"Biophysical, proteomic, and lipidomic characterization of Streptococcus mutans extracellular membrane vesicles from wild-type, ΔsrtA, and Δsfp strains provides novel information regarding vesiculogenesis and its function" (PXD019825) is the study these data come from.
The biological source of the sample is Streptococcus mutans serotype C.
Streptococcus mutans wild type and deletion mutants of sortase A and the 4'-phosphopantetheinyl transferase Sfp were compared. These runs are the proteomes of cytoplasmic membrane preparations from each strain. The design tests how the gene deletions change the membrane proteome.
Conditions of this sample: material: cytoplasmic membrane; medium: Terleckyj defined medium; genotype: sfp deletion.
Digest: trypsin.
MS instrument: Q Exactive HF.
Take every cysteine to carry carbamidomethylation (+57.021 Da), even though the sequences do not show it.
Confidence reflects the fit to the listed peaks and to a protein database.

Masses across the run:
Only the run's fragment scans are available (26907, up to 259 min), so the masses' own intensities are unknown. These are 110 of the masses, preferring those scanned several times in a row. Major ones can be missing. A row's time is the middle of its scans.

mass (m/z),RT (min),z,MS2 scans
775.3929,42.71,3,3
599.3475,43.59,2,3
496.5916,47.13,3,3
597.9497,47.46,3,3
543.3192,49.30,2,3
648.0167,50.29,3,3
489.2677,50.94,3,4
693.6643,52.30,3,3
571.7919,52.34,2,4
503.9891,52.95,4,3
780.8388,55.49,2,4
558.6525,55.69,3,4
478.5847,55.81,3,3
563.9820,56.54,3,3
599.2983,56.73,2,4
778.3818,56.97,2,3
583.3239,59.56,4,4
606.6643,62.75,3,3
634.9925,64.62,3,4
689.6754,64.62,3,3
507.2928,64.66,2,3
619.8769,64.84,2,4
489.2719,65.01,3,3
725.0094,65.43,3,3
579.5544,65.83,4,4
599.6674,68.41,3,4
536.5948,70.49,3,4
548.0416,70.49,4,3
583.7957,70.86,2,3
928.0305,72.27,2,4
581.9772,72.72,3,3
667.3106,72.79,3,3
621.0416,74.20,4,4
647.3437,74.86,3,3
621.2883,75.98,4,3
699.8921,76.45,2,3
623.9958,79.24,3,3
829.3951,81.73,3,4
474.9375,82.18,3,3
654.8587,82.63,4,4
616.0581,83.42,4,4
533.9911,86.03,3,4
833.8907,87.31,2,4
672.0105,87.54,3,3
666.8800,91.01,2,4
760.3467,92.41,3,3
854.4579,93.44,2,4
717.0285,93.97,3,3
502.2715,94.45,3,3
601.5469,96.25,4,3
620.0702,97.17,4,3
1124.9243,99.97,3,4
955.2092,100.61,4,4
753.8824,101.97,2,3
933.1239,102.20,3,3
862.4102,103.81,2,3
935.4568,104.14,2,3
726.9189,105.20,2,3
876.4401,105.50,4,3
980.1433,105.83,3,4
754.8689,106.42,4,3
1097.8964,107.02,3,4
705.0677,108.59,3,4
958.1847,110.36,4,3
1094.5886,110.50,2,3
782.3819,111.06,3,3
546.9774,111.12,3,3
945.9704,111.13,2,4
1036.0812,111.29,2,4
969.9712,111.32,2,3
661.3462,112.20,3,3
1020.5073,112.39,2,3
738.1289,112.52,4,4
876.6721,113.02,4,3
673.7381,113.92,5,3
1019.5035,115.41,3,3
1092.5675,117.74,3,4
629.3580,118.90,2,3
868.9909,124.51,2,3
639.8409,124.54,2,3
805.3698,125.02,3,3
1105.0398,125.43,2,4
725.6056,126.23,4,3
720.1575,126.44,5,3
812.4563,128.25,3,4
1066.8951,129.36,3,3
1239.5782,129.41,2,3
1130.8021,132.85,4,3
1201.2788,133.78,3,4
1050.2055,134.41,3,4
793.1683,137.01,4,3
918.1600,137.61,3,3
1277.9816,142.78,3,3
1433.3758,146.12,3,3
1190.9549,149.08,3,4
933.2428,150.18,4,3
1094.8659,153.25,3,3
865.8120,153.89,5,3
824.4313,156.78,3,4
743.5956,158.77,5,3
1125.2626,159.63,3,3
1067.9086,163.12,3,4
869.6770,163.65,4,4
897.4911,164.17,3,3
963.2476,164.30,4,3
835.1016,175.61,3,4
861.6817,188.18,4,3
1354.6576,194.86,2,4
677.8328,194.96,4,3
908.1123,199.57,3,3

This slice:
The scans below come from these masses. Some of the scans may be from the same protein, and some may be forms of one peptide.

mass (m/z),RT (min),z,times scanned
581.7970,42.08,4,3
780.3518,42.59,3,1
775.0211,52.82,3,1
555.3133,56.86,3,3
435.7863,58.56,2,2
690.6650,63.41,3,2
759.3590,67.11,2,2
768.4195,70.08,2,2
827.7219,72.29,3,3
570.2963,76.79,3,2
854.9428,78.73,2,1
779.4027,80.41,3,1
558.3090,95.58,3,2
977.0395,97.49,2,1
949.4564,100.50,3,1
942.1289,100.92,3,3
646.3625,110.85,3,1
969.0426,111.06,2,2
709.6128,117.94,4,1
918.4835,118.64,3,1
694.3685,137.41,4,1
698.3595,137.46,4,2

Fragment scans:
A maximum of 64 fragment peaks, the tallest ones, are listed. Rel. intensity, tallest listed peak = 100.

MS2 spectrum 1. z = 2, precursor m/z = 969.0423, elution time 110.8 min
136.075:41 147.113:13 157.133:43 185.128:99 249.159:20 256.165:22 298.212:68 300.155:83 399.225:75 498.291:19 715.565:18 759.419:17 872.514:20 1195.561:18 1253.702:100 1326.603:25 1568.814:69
Peptide call: LALAPSMPGQVIALELGEK, fairly high
Fragment assignments: y12+ at 1253.70 | b2+ at 185.13 | int. ELG at 300.16 | y15+ at 1568.81 | b3+ at 298.21 | a2+ at 157.13 | int. ALA at 256.17 | y8+ at 872.51 | y7+ at 759.42 | y1+ at 147.11

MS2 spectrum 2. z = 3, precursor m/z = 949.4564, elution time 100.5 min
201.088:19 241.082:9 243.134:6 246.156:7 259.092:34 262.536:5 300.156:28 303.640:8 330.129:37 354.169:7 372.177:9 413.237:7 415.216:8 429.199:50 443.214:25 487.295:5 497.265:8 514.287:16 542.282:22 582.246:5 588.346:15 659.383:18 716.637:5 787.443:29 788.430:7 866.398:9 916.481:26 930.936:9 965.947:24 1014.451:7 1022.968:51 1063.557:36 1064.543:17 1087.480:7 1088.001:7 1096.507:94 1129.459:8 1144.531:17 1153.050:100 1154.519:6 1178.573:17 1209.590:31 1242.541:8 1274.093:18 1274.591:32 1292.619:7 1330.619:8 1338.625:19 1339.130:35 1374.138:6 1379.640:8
Peptide call: no peptide assigned

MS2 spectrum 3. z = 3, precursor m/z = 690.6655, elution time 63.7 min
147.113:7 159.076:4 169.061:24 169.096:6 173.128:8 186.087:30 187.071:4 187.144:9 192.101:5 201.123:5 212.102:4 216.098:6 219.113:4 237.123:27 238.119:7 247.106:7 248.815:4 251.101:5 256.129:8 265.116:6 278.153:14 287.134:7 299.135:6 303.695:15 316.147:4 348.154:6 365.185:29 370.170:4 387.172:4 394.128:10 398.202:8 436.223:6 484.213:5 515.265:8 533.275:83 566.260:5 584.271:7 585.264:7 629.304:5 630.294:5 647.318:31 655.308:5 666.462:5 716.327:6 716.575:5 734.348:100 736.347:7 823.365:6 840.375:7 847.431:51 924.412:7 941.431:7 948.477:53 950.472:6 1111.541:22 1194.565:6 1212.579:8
Peptide call: not identified

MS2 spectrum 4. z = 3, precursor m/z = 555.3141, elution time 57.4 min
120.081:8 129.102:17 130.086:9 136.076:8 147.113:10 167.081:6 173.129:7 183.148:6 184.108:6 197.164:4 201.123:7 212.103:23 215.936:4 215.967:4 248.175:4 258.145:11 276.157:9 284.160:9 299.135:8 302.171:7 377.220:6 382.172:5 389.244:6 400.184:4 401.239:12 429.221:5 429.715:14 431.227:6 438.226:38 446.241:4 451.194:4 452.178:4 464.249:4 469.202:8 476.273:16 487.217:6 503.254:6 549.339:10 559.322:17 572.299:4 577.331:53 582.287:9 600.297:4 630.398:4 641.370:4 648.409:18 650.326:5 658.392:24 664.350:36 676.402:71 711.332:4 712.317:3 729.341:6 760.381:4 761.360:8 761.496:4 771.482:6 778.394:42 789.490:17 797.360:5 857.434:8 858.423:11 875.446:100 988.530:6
Peptide call: KFTSIVLPNSTSIEK, high
Fragment assignments: y8+ at 875.45 | b6+ at 676.40 | b5+ at 577.33 | y7+ at 778.39 | y8++ at 438.23 | y6+ at 664.35 | b6-H2O+ at 658.39 | int. PN at 212.10 | a6+ at 648.41 | y1-H2O+ at 129.10 | b5-H2O+ at 559.32 | b7+ at 789.49 | y4+ at 476.27 | y8-NH3++ at 429.72 | int. TSIV at 401.24 | y2-H2O+ at 258.15 | y8-NH3+ at 858.42 | y1+ at 147.11 | a5+ at 549.34 | y1-NH3+ at 130.09 | y2+ at 276.16 | int. TSI-H2O at 284.16 | y8-H2O+ at 857.43 | y7-NH3+ at 761.36 | imm F at 120.08 | int. PNS at 299.14 | int. SI at 201.12 | int. TSI at 302.17 | int. SI-CO at 173.13 | y9+ at 988.53 | int. PN-CO at 184.11 | b7-H2O+ at 771.48 | int. PNSTS at 487.22 | b3+ at 377.22 | y8-H2O++ at 429.22 | int. PNST at 400.18 | b4-H2O+ at 446.24 | a7+ at 761.50 | int. PNSTSI at 600.30 | a2+ at 248.18 | y7-H2O+ at 760.38 | b4+ at 464.25

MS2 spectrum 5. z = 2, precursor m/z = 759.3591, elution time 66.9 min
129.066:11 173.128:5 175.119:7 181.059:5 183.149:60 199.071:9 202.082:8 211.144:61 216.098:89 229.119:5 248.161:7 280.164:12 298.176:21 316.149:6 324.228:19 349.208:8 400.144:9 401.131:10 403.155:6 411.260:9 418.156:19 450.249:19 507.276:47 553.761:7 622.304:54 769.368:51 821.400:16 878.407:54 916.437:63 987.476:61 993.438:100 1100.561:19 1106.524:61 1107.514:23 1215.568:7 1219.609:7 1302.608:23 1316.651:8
Peptide call: TNSDLAFFN[Deamidated]GTTTK, high
Fragment assignments: b9-H2O+ at 993.44 | b2+ at 216.10 | y8+ at 916.44 | y9+ at 987.48 | y6+ at 622.30 | b8-H2O+ at 878.41 | y7+ at 769.37 | y5+ at 507.28 | y12+ at 1302.61 | y4+ at 450.25 | b4+ at 418.16 | y10+ at 1100.56 | b4-NH3+ at 401.13 | b2-NH3+ at 199.07 | b4-H2O+ at 400.14 | int. NS at 202.08 | y3+ at 349.21 | y2+ at 248.16 | int. SDL at 316.15 | int. DL at 229.12

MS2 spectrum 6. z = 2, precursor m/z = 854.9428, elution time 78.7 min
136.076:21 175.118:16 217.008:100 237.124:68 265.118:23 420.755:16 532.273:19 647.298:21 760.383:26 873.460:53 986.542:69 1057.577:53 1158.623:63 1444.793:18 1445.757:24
Peptide call: TYSAQTALLIDEEVR, high
Fragment assignments: y8+ at 986.54 | a2+ at 237.12 | y10+ at 1158.62 | y9+ at 1057.58 | y7+ at 873.46 | y6+ at 760.38 | b2+ at 265.12 | imm Y at 136.08 | y5+ at 647.30 | y4+ at 532.27 | y13+ at 1444.79 | y1+ at 175.12

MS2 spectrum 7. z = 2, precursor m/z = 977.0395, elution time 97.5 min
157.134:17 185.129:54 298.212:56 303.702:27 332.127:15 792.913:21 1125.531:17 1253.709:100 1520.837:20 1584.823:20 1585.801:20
Against scan 1, the neutral mass is about 15.99 Da heavier. Recurring here: that scan's b2+, b3+ and y12+. Shifted by that mass: that scan's y15+ to 1584.82.
Peptide call: LALAPSM[Oxidation]PGQVIALELGEK, low
Fragment assignments: y12+ at 1253.71 | b3+ at 298.21 | b2+ at 185.13 | y15++ at 792.91 | y15+ at 1584.82 | y15-CH4SO+ at 1520.84 | a2+ at 157.13 | int. PSM[Oxidation] at 332.13

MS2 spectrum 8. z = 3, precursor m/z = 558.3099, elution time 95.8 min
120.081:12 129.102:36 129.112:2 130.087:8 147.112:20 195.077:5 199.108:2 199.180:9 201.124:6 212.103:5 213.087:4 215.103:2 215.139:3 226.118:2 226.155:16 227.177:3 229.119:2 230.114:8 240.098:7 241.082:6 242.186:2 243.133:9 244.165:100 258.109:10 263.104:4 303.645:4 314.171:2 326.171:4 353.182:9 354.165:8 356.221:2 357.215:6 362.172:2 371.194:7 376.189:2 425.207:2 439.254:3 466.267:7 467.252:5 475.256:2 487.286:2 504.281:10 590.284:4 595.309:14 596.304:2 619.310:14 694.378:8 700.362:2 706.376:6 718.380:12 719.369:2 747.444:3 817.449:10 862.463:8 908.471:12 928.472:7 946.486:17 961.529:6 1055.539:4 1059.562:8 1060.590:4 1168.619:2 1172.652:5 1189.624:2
Peptide call: QELIEVVDFLKDPK, high
Fragment assignments: y2+ at 244.17 | y1-H2O+ at 129.10 | y1+ at 147.11 | y2-H2O+ at 226.16 | b5-H2O+ at 595.31 | b8-H2O+ at 908.47 | imm F at 120.08 | b2+ at 258.11 | int. DFLK at 504.28 | int. EL at 243.13 | b3-H2O+ at 353.18 | int. LI-CO at 199.18 | b3-NH3+ at 354.17 | b6-H2O+ at 694.38 | y7+ at 862.46 | y1-NH3+ at 130.09 | a2+ at 230.11 | b2-H2O+ at 240.10 | b4-H2O+ at 466.27 | b3+ at 371.19 | y8+ at 961.53 | b12-H2O++ at 706.38 | int. LKD at 357.22 | b2-NH3+ at 241.08 | int. EV-CO at 201.12 | b4-NH3+ at 467.25 | b9-H2O+ at 1055.54 | int. DP at 213.09 | y9+ at 1060.59 | int. DF at 263.10 | y6+ at 747.44 | int. LI at 227.18 | int. EL-CO at 215.14 | int. LK at 242.19 | int. VDF at 362.17 | int. EV at 229.12 | b5-NH3+ at 596.30 | y4+ at 487.29 | y10+ at 1189.62 | int. VD at 215.10 | b10-H2O+ at 1168.62 | int. VDFL at 475.26 | int. VVD at 314.17

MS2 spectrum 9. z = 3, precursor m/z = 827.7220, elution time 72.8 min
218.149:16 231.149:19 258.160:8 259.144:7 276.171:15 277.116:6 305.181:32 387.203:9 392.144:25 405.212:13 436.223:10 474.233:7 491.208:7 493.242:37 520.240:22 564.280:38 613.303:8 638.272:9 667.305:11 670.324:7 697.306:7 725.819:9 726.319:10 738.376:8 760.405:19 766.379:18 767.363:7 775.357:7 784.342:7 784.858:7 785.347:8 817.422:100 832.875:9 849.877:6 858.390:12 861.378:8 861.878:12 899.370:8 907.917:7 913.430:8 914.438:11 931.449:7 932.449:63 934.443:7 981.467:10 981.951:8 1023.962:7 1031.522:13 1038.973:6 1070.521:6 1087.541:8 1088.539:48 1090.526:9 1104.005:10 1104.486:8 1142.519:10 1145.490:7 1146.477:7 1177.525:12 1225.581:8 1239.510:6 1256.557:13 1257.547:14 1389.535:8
Peptide call: none found

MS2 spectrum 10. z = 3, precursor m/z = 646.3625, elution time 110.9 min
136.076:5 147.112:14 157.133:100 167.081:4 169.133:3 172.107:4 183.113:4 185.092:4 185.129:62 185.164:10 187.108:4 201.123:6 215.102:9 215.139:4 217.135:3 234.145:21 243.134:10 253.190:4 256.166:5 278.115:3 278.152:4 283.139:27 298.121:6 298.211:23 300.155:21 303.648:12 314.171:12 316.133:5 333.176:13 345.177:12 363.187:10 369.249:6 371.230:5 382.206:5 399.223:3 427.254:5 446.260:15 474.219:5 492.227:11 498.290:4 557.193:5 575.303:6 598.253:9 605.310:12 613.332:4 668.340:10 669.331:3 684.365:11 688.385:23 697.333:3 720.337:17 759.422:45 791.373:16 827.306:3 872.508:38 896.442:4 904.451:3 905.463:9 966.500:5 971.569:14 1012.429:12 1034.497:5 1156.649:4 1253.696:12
The same neutral mass as scan 1, at another charge and at about the same time. Recurring here: scan 1's b2+, b3+, y1+, y7+, y8+ and y12+.
Peptide call: LALAPSMPGQVIALELGEK, high
Fragment assignments: a2+ at 157.13 | b2+ at 185.13 | y7+ at 759.42 | y8+ at 872.51 | int. PGQ at 283.14 | y6+ at 688.39 | b3+ at 298.21 | int. ELG at 300.16 | y4+ at 446.26 | y1+ at 147.11 | y9+ at 971.57 | y3+ at 333.18 | y12+ at 1253.70 | int. ALE at 314.17 | b7+ at 684.37 | int. LE at 243.13 | b4+ at 369.25 | y5+ at 575.30 | int. PSM-H2O at 298.12 | b10+ at 966.50 | int. PGQV at 382.21 | int. PSM at 316.13 | int. ALA at 256.17 | int. IALE at 427.25 | int. LE-CO at 215.14 | int. PS at 185.09 | y11+ at 1156.65 | int. PS-H2O at 167.08

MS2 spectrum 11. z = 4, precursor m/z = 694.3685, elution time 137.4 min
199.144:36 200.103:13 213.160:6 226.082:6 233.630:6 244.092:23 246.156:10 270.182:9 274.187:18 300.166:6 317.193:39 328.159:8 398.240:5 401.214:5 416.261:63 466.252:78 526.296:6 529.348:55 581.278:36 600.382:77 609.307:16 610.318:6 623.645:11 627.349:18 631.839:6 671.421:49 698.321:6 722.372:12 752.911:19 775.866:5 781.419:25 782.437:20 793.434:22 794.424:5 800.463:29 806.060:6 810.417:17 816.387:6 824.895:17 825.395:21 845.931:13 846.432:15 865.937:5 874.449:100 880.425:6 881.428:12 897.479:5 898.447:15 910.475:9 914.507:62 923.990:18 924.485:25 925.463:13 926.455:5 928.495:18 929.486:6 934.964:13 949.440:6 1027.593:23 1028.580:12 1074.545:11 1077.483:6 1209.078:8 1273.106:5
Peptide call: unidentified

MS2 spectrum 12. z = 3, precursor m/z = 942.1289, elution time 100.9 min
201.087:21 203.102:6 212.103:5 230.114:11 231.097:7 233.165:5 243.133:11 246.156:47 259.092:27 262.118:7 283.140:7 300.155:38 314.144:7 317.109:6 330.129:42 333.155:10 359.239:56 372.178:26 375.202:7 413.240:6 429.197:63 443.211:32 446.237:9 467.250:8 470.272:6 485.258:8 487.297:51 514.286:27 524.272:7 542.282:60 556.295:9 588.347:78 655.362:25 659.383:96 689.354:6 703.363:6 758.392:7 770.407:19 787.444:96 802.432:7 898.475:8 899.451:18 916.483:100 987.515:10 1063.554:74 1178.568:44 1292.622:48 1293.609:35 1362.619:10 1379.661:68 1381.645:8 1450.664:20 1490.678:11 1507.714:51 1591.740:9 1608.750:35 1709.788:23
Peptide call: VAEEIIFNAQTTGASNDFEQATQLAR, high
Fragment assignments: b8+ at 916.48 | y7+ at 787.44 | y6+ at 659.38 | y5+ at 588.35 | y9+ at 1063.55 | y12+ at 1379.66 | b4+ at 429.20 | b5+ at 542.28 | y3+ at 359.24 | y4+ at 487.30 | y14+ at 1507.71 | y11+ at 1292.62 | y2+ at 246.16 | y10+ at 1178.57 | int. AEE at 330.13 | b3+ at 300.16 | y15+ at 1608.75 | int. AEEI at 443.21 | int. EE at 259.09 | a5+ at 514.29 | int. EEI at 372.18 | b6+ at 655.36 | y16+ at 1709.79 | int. AE at 201.09 | y7-NH3+ at 770.41 | b8-NH3+ at 899.45 | int. EI at 243.13 | int. QT at 230.11 | y14-NH3+ at 1490.68 | y12-NH3+ at 1362.62 | b9+ at 987.52 | int. FNA at 333.16 | y15-NH3+ at 1591.74 | int. IFNA at 446.24 | b8-H2O+ at 898.48 | int. EEII at 485.26 | b7+ at 802.43 | int. FN at 262.12 | int. EE-CO at 231.10 | int. NAQ at 314.14 | b5-H2O+ at 524.27 | int. IFN at 375.20 | y4-NH3+ at 470.27 | int. SND at 317.11 | int. TT at 203.10 | int. QT-H2O at 212.10

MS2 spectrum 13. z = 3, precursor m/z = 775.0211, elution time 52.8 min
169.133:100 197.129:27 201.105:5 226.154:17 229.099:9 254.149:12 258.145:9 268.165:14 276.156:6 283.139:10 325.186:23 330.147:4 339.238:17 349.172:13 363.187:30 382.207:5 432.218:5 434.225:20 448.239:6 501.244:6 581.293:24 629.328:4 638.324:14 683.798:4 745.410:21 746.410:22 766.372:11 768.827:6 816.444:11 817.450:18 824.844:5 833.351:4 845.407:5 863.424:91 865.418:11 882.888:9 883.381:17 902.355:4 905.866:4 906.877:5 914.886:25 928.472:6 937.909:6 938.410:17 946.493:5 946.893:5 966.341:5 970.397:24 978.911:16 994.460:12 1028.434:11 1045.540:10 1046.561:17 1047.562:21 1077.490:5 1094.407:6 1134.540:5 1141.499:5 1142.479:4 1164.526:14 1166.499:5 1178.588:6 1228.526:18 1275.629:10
Peptide call: LGPVQYEGNHSM[Oxidation]MPGQFASEK, fairly high; or LGPVQYEGNHSMM[Oxidation]PGQFASEK, very low
Positional isomers that this scan does not fully resolve.
Fragment assignments under the best match: int. PV-CO at 169.13 | y8+ at 863.42 | y3+ at 363.19 | int. PV at 197.13 | y16++ at 914.89 | y17-NH3++ at 970.40 | y5+ at 581.29 | int. PVQ at 325.19 | y4+ at 434.23 | y11+ at 1228.53 | y17++ at 978.91 | b11-H2O+ at 1164.53 | b3+ at 268.17 | y9+ at 994.46 | int. GPV at 254.15 | y7+ at 766.37 | y18++ at 1028.43 | int. PGQ at 283.14 | y16-CH4SO++ at 882.89 | y2-H2O+ at 258.15 | int. MP at 229.10 | y2+ at 276.16 | y14++ at 768.83 | int. PGQFA at 501.24 | y8++ at 432.22 | y10+ at 1141.50 | int. GPVQ at 382.21 | y15-NH3++ at 824.84 | y8-H2O+ at 845.41 | int. MP-CO at 201.11 | y15++ at 833.35 | y16-H2O++ at 905.87
Probably mixed in: ASDPMTQAPSLVSDK/2 at m/z 773.87, with y3+ at 349.17 | y4+ at 448.24 | y7+ at 745.41 | y8+ at 816.44

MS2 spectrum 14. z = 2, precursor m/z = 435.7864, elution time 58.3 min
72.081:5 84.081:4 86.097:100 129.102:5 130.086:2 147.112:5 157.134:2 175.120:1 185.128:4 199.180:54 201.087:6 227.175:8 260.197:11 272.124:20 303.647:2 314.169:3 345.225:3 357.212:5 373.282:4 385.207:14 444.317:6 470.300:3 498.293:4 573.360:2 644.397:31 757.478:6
Peptide call: LIAEALLK, high
Fragment assignments: imm L/I at 86.10 | a2+ at 199.18 | y6+ at 644.40 | int. AEA at 272.12 | int. IAEA at 385.21 | y2+ at 260.20 | b2+ at 227.18 | y4+ at 444.32 | int. AE at 201.09 | y7+ at 757.48 | y1+ at 147.11 | y1-H2O+ at 129.10 | y3+ at 373.28 | imm K-NH3 at 84.08 | int. IA at 185.13 | b5+ at 498.29 | int. IAE at 314.17 | a5+ at 470.30 | y1-NH3+ at 130.09 | y5+ at 573.36 | int. IA-CO at 157.13

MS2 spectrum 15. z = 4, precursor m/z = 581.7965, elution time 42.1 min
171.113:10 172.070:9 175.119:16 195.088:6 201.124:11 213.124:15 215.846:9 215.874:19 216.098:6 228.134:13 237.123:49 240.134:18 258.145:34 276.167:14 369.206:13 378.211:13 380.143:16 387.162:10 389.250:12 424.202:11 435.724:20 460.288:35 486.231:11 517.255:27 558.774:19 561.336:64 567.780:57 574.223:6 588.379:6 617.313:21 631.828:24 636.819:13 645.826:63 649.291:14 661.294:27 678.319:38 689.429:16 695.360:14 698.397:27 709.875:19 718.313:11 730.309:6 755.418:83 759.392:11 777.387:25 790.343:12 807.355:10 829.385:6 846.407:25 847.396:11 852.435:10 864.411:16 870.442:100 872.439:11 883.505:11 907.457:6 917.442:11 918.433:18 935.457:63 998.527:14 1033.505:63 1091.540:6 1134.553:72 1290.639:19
Peptide call: no peptide assigned

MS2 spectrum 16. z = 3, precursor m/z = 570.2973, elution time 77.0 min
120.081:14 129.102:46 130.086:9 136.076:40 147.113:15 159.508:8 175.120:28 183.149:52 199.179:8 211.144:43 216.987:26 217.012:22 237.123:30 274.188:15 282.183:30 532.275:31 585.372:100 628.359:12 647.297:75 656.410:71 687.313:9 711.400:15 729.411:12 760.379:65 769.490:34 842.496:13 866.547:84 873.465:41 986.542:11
The same neutral mass as scan 6, in a different charge state, but 2 min earlier. Shared peaks include scan 6's y1+, y4+, y5+, y6+, y7+ and y8+.
Peptide call: TYSAQTALLIDEEVR, high
Fragment assignments: y5+ at 647.30 | y6+ at 760.38 | y7+ at 873.47 | imm Y at 136.08 | y4+ at 532.28 | a2+ at 237.12 | y1+ at 175.12 | y2+ at 274.19 | y8+ at 986.54

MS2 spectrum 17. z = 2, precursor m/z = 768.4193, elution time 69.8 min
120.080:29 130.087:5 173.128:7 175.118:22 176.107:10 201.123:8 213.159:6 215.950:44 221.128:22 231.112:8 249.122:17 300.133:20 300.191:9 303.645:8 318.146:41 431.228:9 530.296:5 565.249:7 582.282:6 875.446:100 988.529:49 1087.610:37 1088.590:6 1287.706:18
Compared with scan 4, this peptide measures about 128.10 Da lighter. Shared peaks include that scan's y8+ and y9+. Moved by the same mass: scan 4's b3+ to 249.12 (b2+ here).
Peptide call: FTSIVLPNSTSIEK, fairly high
Fragment assignments: y8+ at 875.45 | y9+ at 988.53 | b3-H2O+ at 318.15 | y10+ at 1087.61 | imm F at 120.08 | a2+ at 221.13 | y12+ at 1287.71 | b2+ at 249.12 | b4-H2O+ at 431.23 | int. SIV at 300.19 | int. SI at 201.12 | b2-H2O+ at 231.11 | int. SI-CO at 173.13 | int. IV at 213.16 | b5-H2O+ at 530.30 | y1-NH3+ at 130.09

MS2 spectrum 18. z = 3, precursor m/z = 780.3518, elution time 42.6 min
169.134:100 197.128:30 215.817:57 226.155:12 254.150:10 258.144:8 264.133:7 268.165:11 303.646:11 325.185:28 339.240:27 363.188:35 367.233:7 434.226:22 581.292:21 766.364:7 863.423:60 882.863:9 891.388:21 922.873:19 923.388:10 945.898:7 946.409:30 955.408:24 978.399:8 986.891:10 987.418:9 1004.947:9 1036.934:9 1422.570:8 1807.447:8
Relative to scan 13, this peptide measures about 15.99 Da heavier. Shared peaks include scan 13's b3+, y3+, y4+, y5+, y7+ and y8+. Moved by the same mass, divided by the ion's charge: that scan's y16++ to 922.87.
Peptide call: LGPVQYEGNHSM[Oxidation]M[Oxidation]PGQFASEK, fairly high
Fragment assignments: y8+ at 863.42 | y3+ at 363.19 | int. PVQ at 325.19 | a4+ at 339.24 | y4+ at 434.23 | y5+ at 581.29 | y16++ at 922.87 | b3+ at 268.17 | int. GPV at 254.15 | y2-H2O+ at 258.14 | y17-NH3++ at 978.40 | y7+ at 766.36 | b4+ at 367.23

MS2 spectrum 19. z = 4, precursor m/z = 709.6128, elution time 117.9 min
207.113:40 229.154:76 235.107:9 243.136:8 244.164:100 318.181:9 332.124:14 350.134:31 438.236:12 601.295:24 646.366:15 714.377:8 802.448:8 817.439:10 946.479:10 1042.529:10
Peptide call: FSDVAGAEEEKQELIEVVDFLKDPK, low
Fragment assignments: y2+ at 244.16 | a2+ at 207.11 | b3+ at 350.13 | b3-H2O+ at 332.12 | b2+ at 235.11 | int. EL at 243.14

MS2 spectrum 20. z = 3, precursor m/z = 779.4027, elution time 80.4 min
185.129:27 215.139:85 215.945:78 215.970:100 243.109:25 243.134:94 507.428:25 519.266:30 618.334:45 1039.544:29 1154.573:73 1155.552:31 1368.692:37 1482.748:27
Peptide call: IELQNQEITIDNAHVVAWSR, fairly high
Fragment assignments: b2+ at 243.13 | a2+ at 215.14 | y10+ at 1154.57 | y5+ at 618.33 | y12+ at 1368.69 | y4+ at 519.27 | y9+ at 1039.54 | b13+ at 1482.75 | int. QN at 243.11

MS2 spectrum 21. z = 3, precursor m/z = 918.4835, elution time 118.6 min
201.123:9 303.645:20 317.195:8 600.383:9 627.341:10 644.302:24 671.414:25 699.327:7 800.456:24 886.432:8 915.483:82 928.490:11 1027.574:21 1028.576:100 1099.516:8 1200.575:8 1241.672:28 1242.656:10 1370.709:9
Peptide call: VVAQQTPGFVGADLENVLN[Deamidated]EAALVAAR, fairly high
Fragment assignments: y10+ at 1028.58 | y9+ at 915.48 | y12+ at 1241.67 | y7+ at 671.41 | y8+ at 800.46 | b10+ at 1027.57 | b9+ at 928.49 | y24++ at 1242.66 | b6+ at 627.34 | y13+ at 1370.71 | y6+ at 600.38 | y3+ at 317.20

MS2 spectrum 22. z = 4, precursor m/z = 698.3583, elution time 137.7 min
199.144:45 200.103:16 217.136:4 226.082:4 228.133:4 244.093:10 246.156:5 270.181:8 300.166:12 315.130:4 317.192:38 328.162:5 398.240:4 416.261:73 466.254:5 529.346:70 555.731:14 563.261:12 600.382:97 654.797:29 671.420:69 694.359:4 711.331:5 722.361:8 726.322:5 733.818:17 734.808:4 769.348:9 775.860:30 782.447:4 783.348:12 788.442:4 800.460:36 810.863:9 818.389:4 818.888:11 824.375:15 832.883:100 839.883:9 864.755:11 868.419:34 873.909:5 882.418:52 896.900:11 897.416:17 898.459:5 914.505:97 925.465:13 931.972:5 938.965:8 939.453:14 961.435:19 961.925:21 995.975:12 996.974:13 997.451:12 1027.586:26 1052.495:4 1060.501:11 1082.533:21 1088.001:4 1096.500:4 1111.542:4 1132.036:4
Relative to scan 21, this peptide measures about 36.98 Da heavier. The peaks in common include that scan's y3+, y6+, y7+ and y8+.
Peptide call: VVAQQTPGFVGADLENVLNEAALVAAR + a calcium ion in place of two protons (+37.947 Da) (site open), fairly high
Fragment assignments: y6+ at 600.38 | y9+ at 914.51 | y4+ at 416.26 | y5+ at 529.35 | y7+ at 671.42 | b2+ at 199.14 | y3+ at 317.19 | y8+ at 800.46 | y10+ at 1027.59 | y21++ at 1082.53 | int. AQ at 200.10 | y3-NH3+ at 300.17 | int. EN at 244.09 | b3+ at 270.18 | int. AQQ at 328.16 | y2+ at 246.16 | y18++ at 931.97 | y17-NH3++ at 873.91 | int. EN-H2O at 226.08 | b4+ at 398.24 | y8-H2O+ at 782.45 | int. LN at 228.13 | int. NEA at 315.13

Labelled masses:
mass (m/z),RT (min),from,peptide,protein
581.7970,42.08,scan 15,unknown,-
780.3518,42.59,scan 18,LGPVQYEGNHSM[Oxidation]M[Oxidation]PGQFASEK,ftsH
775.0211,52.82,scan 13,LGPVQYEGNHSM[Oxidation]MPGQFASEK (site uncertain),ftsH
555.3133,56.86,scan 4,KFTSIVLPNSTSIEK,ftsH
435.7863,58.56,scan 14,LIAEALLK,ftsH
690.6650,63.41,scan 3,unknown,-
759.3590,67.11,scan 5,TNSDLAFFN[Deamidated]GTTTK,ftsH
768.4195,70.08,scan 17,FTSIVLPNSTSIEK,ftsH
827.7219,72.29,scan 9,unknown,-
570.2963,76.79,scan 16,TYSAQTALLIDEEVR,ftsH
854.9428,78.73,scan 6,TYSAQTALLIDEEVR,ftsH
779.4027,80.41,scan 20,IELQNQEITIDNAHVVAWSR,HTH DNA-binding protein (Q8DVY0)
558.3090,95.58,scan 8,QELIEVVDFLKDPK,ftsH
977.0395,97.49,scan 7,LALAPSM[Oxidation]PGQVIALELGEK (uncertain),"HTH DNA-binding protein (Q8DVY0), if the peptide is right"
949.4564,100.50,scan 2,unknown,-
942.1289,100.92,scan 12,VAEEIIFNAQTTGASNDFEQATQLAR,ftsH
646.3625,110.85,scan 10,LALAPSMPGQVIALELGEK,HTH DNA-binding protein (Q8DVY0)
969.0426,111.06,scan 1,LALAPSMPGQVIALELGEK,HTH DNA-binding protein (Q8DVY0)
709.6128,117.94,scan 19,FSDVAGAEEEKQELIEVVDFLKDPK (uncertain),"ftsH, if the peptide is right"
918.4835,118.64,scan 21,VVAQQTPGFVGADLENVLN[Deamidated]EAALVAAR,ftsH
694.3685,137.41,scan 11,unknown,-
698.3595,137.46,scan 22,"VVAQQTPGFVGADLENVLNEAALVAAR, carrying a calcium ion in place of two protons (+37.947 Da) at an undetermined site",ftsH

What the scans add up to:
- Scans 1, 10 and 20: 2 peptides of HTH DNA-binding protein (SMU_329, Q8DVY0). These scans cover residues 87-105 and 163-182 of its 237 residues. Scan 7 may belong here too.
- Scans 4, 5, 6, 8, 12, 13, 14, 16, 17, 18, 21 and 22: 9 peptides of ATP-dependent zinc metalloprotease FtsH (ftsH, Q8DWM7). These scans cover residues 81-94, 97-111, 196-209, 382-408, 508-533, 545-580 and 603-610 of its 656 residues. Scan 19 may belong here too.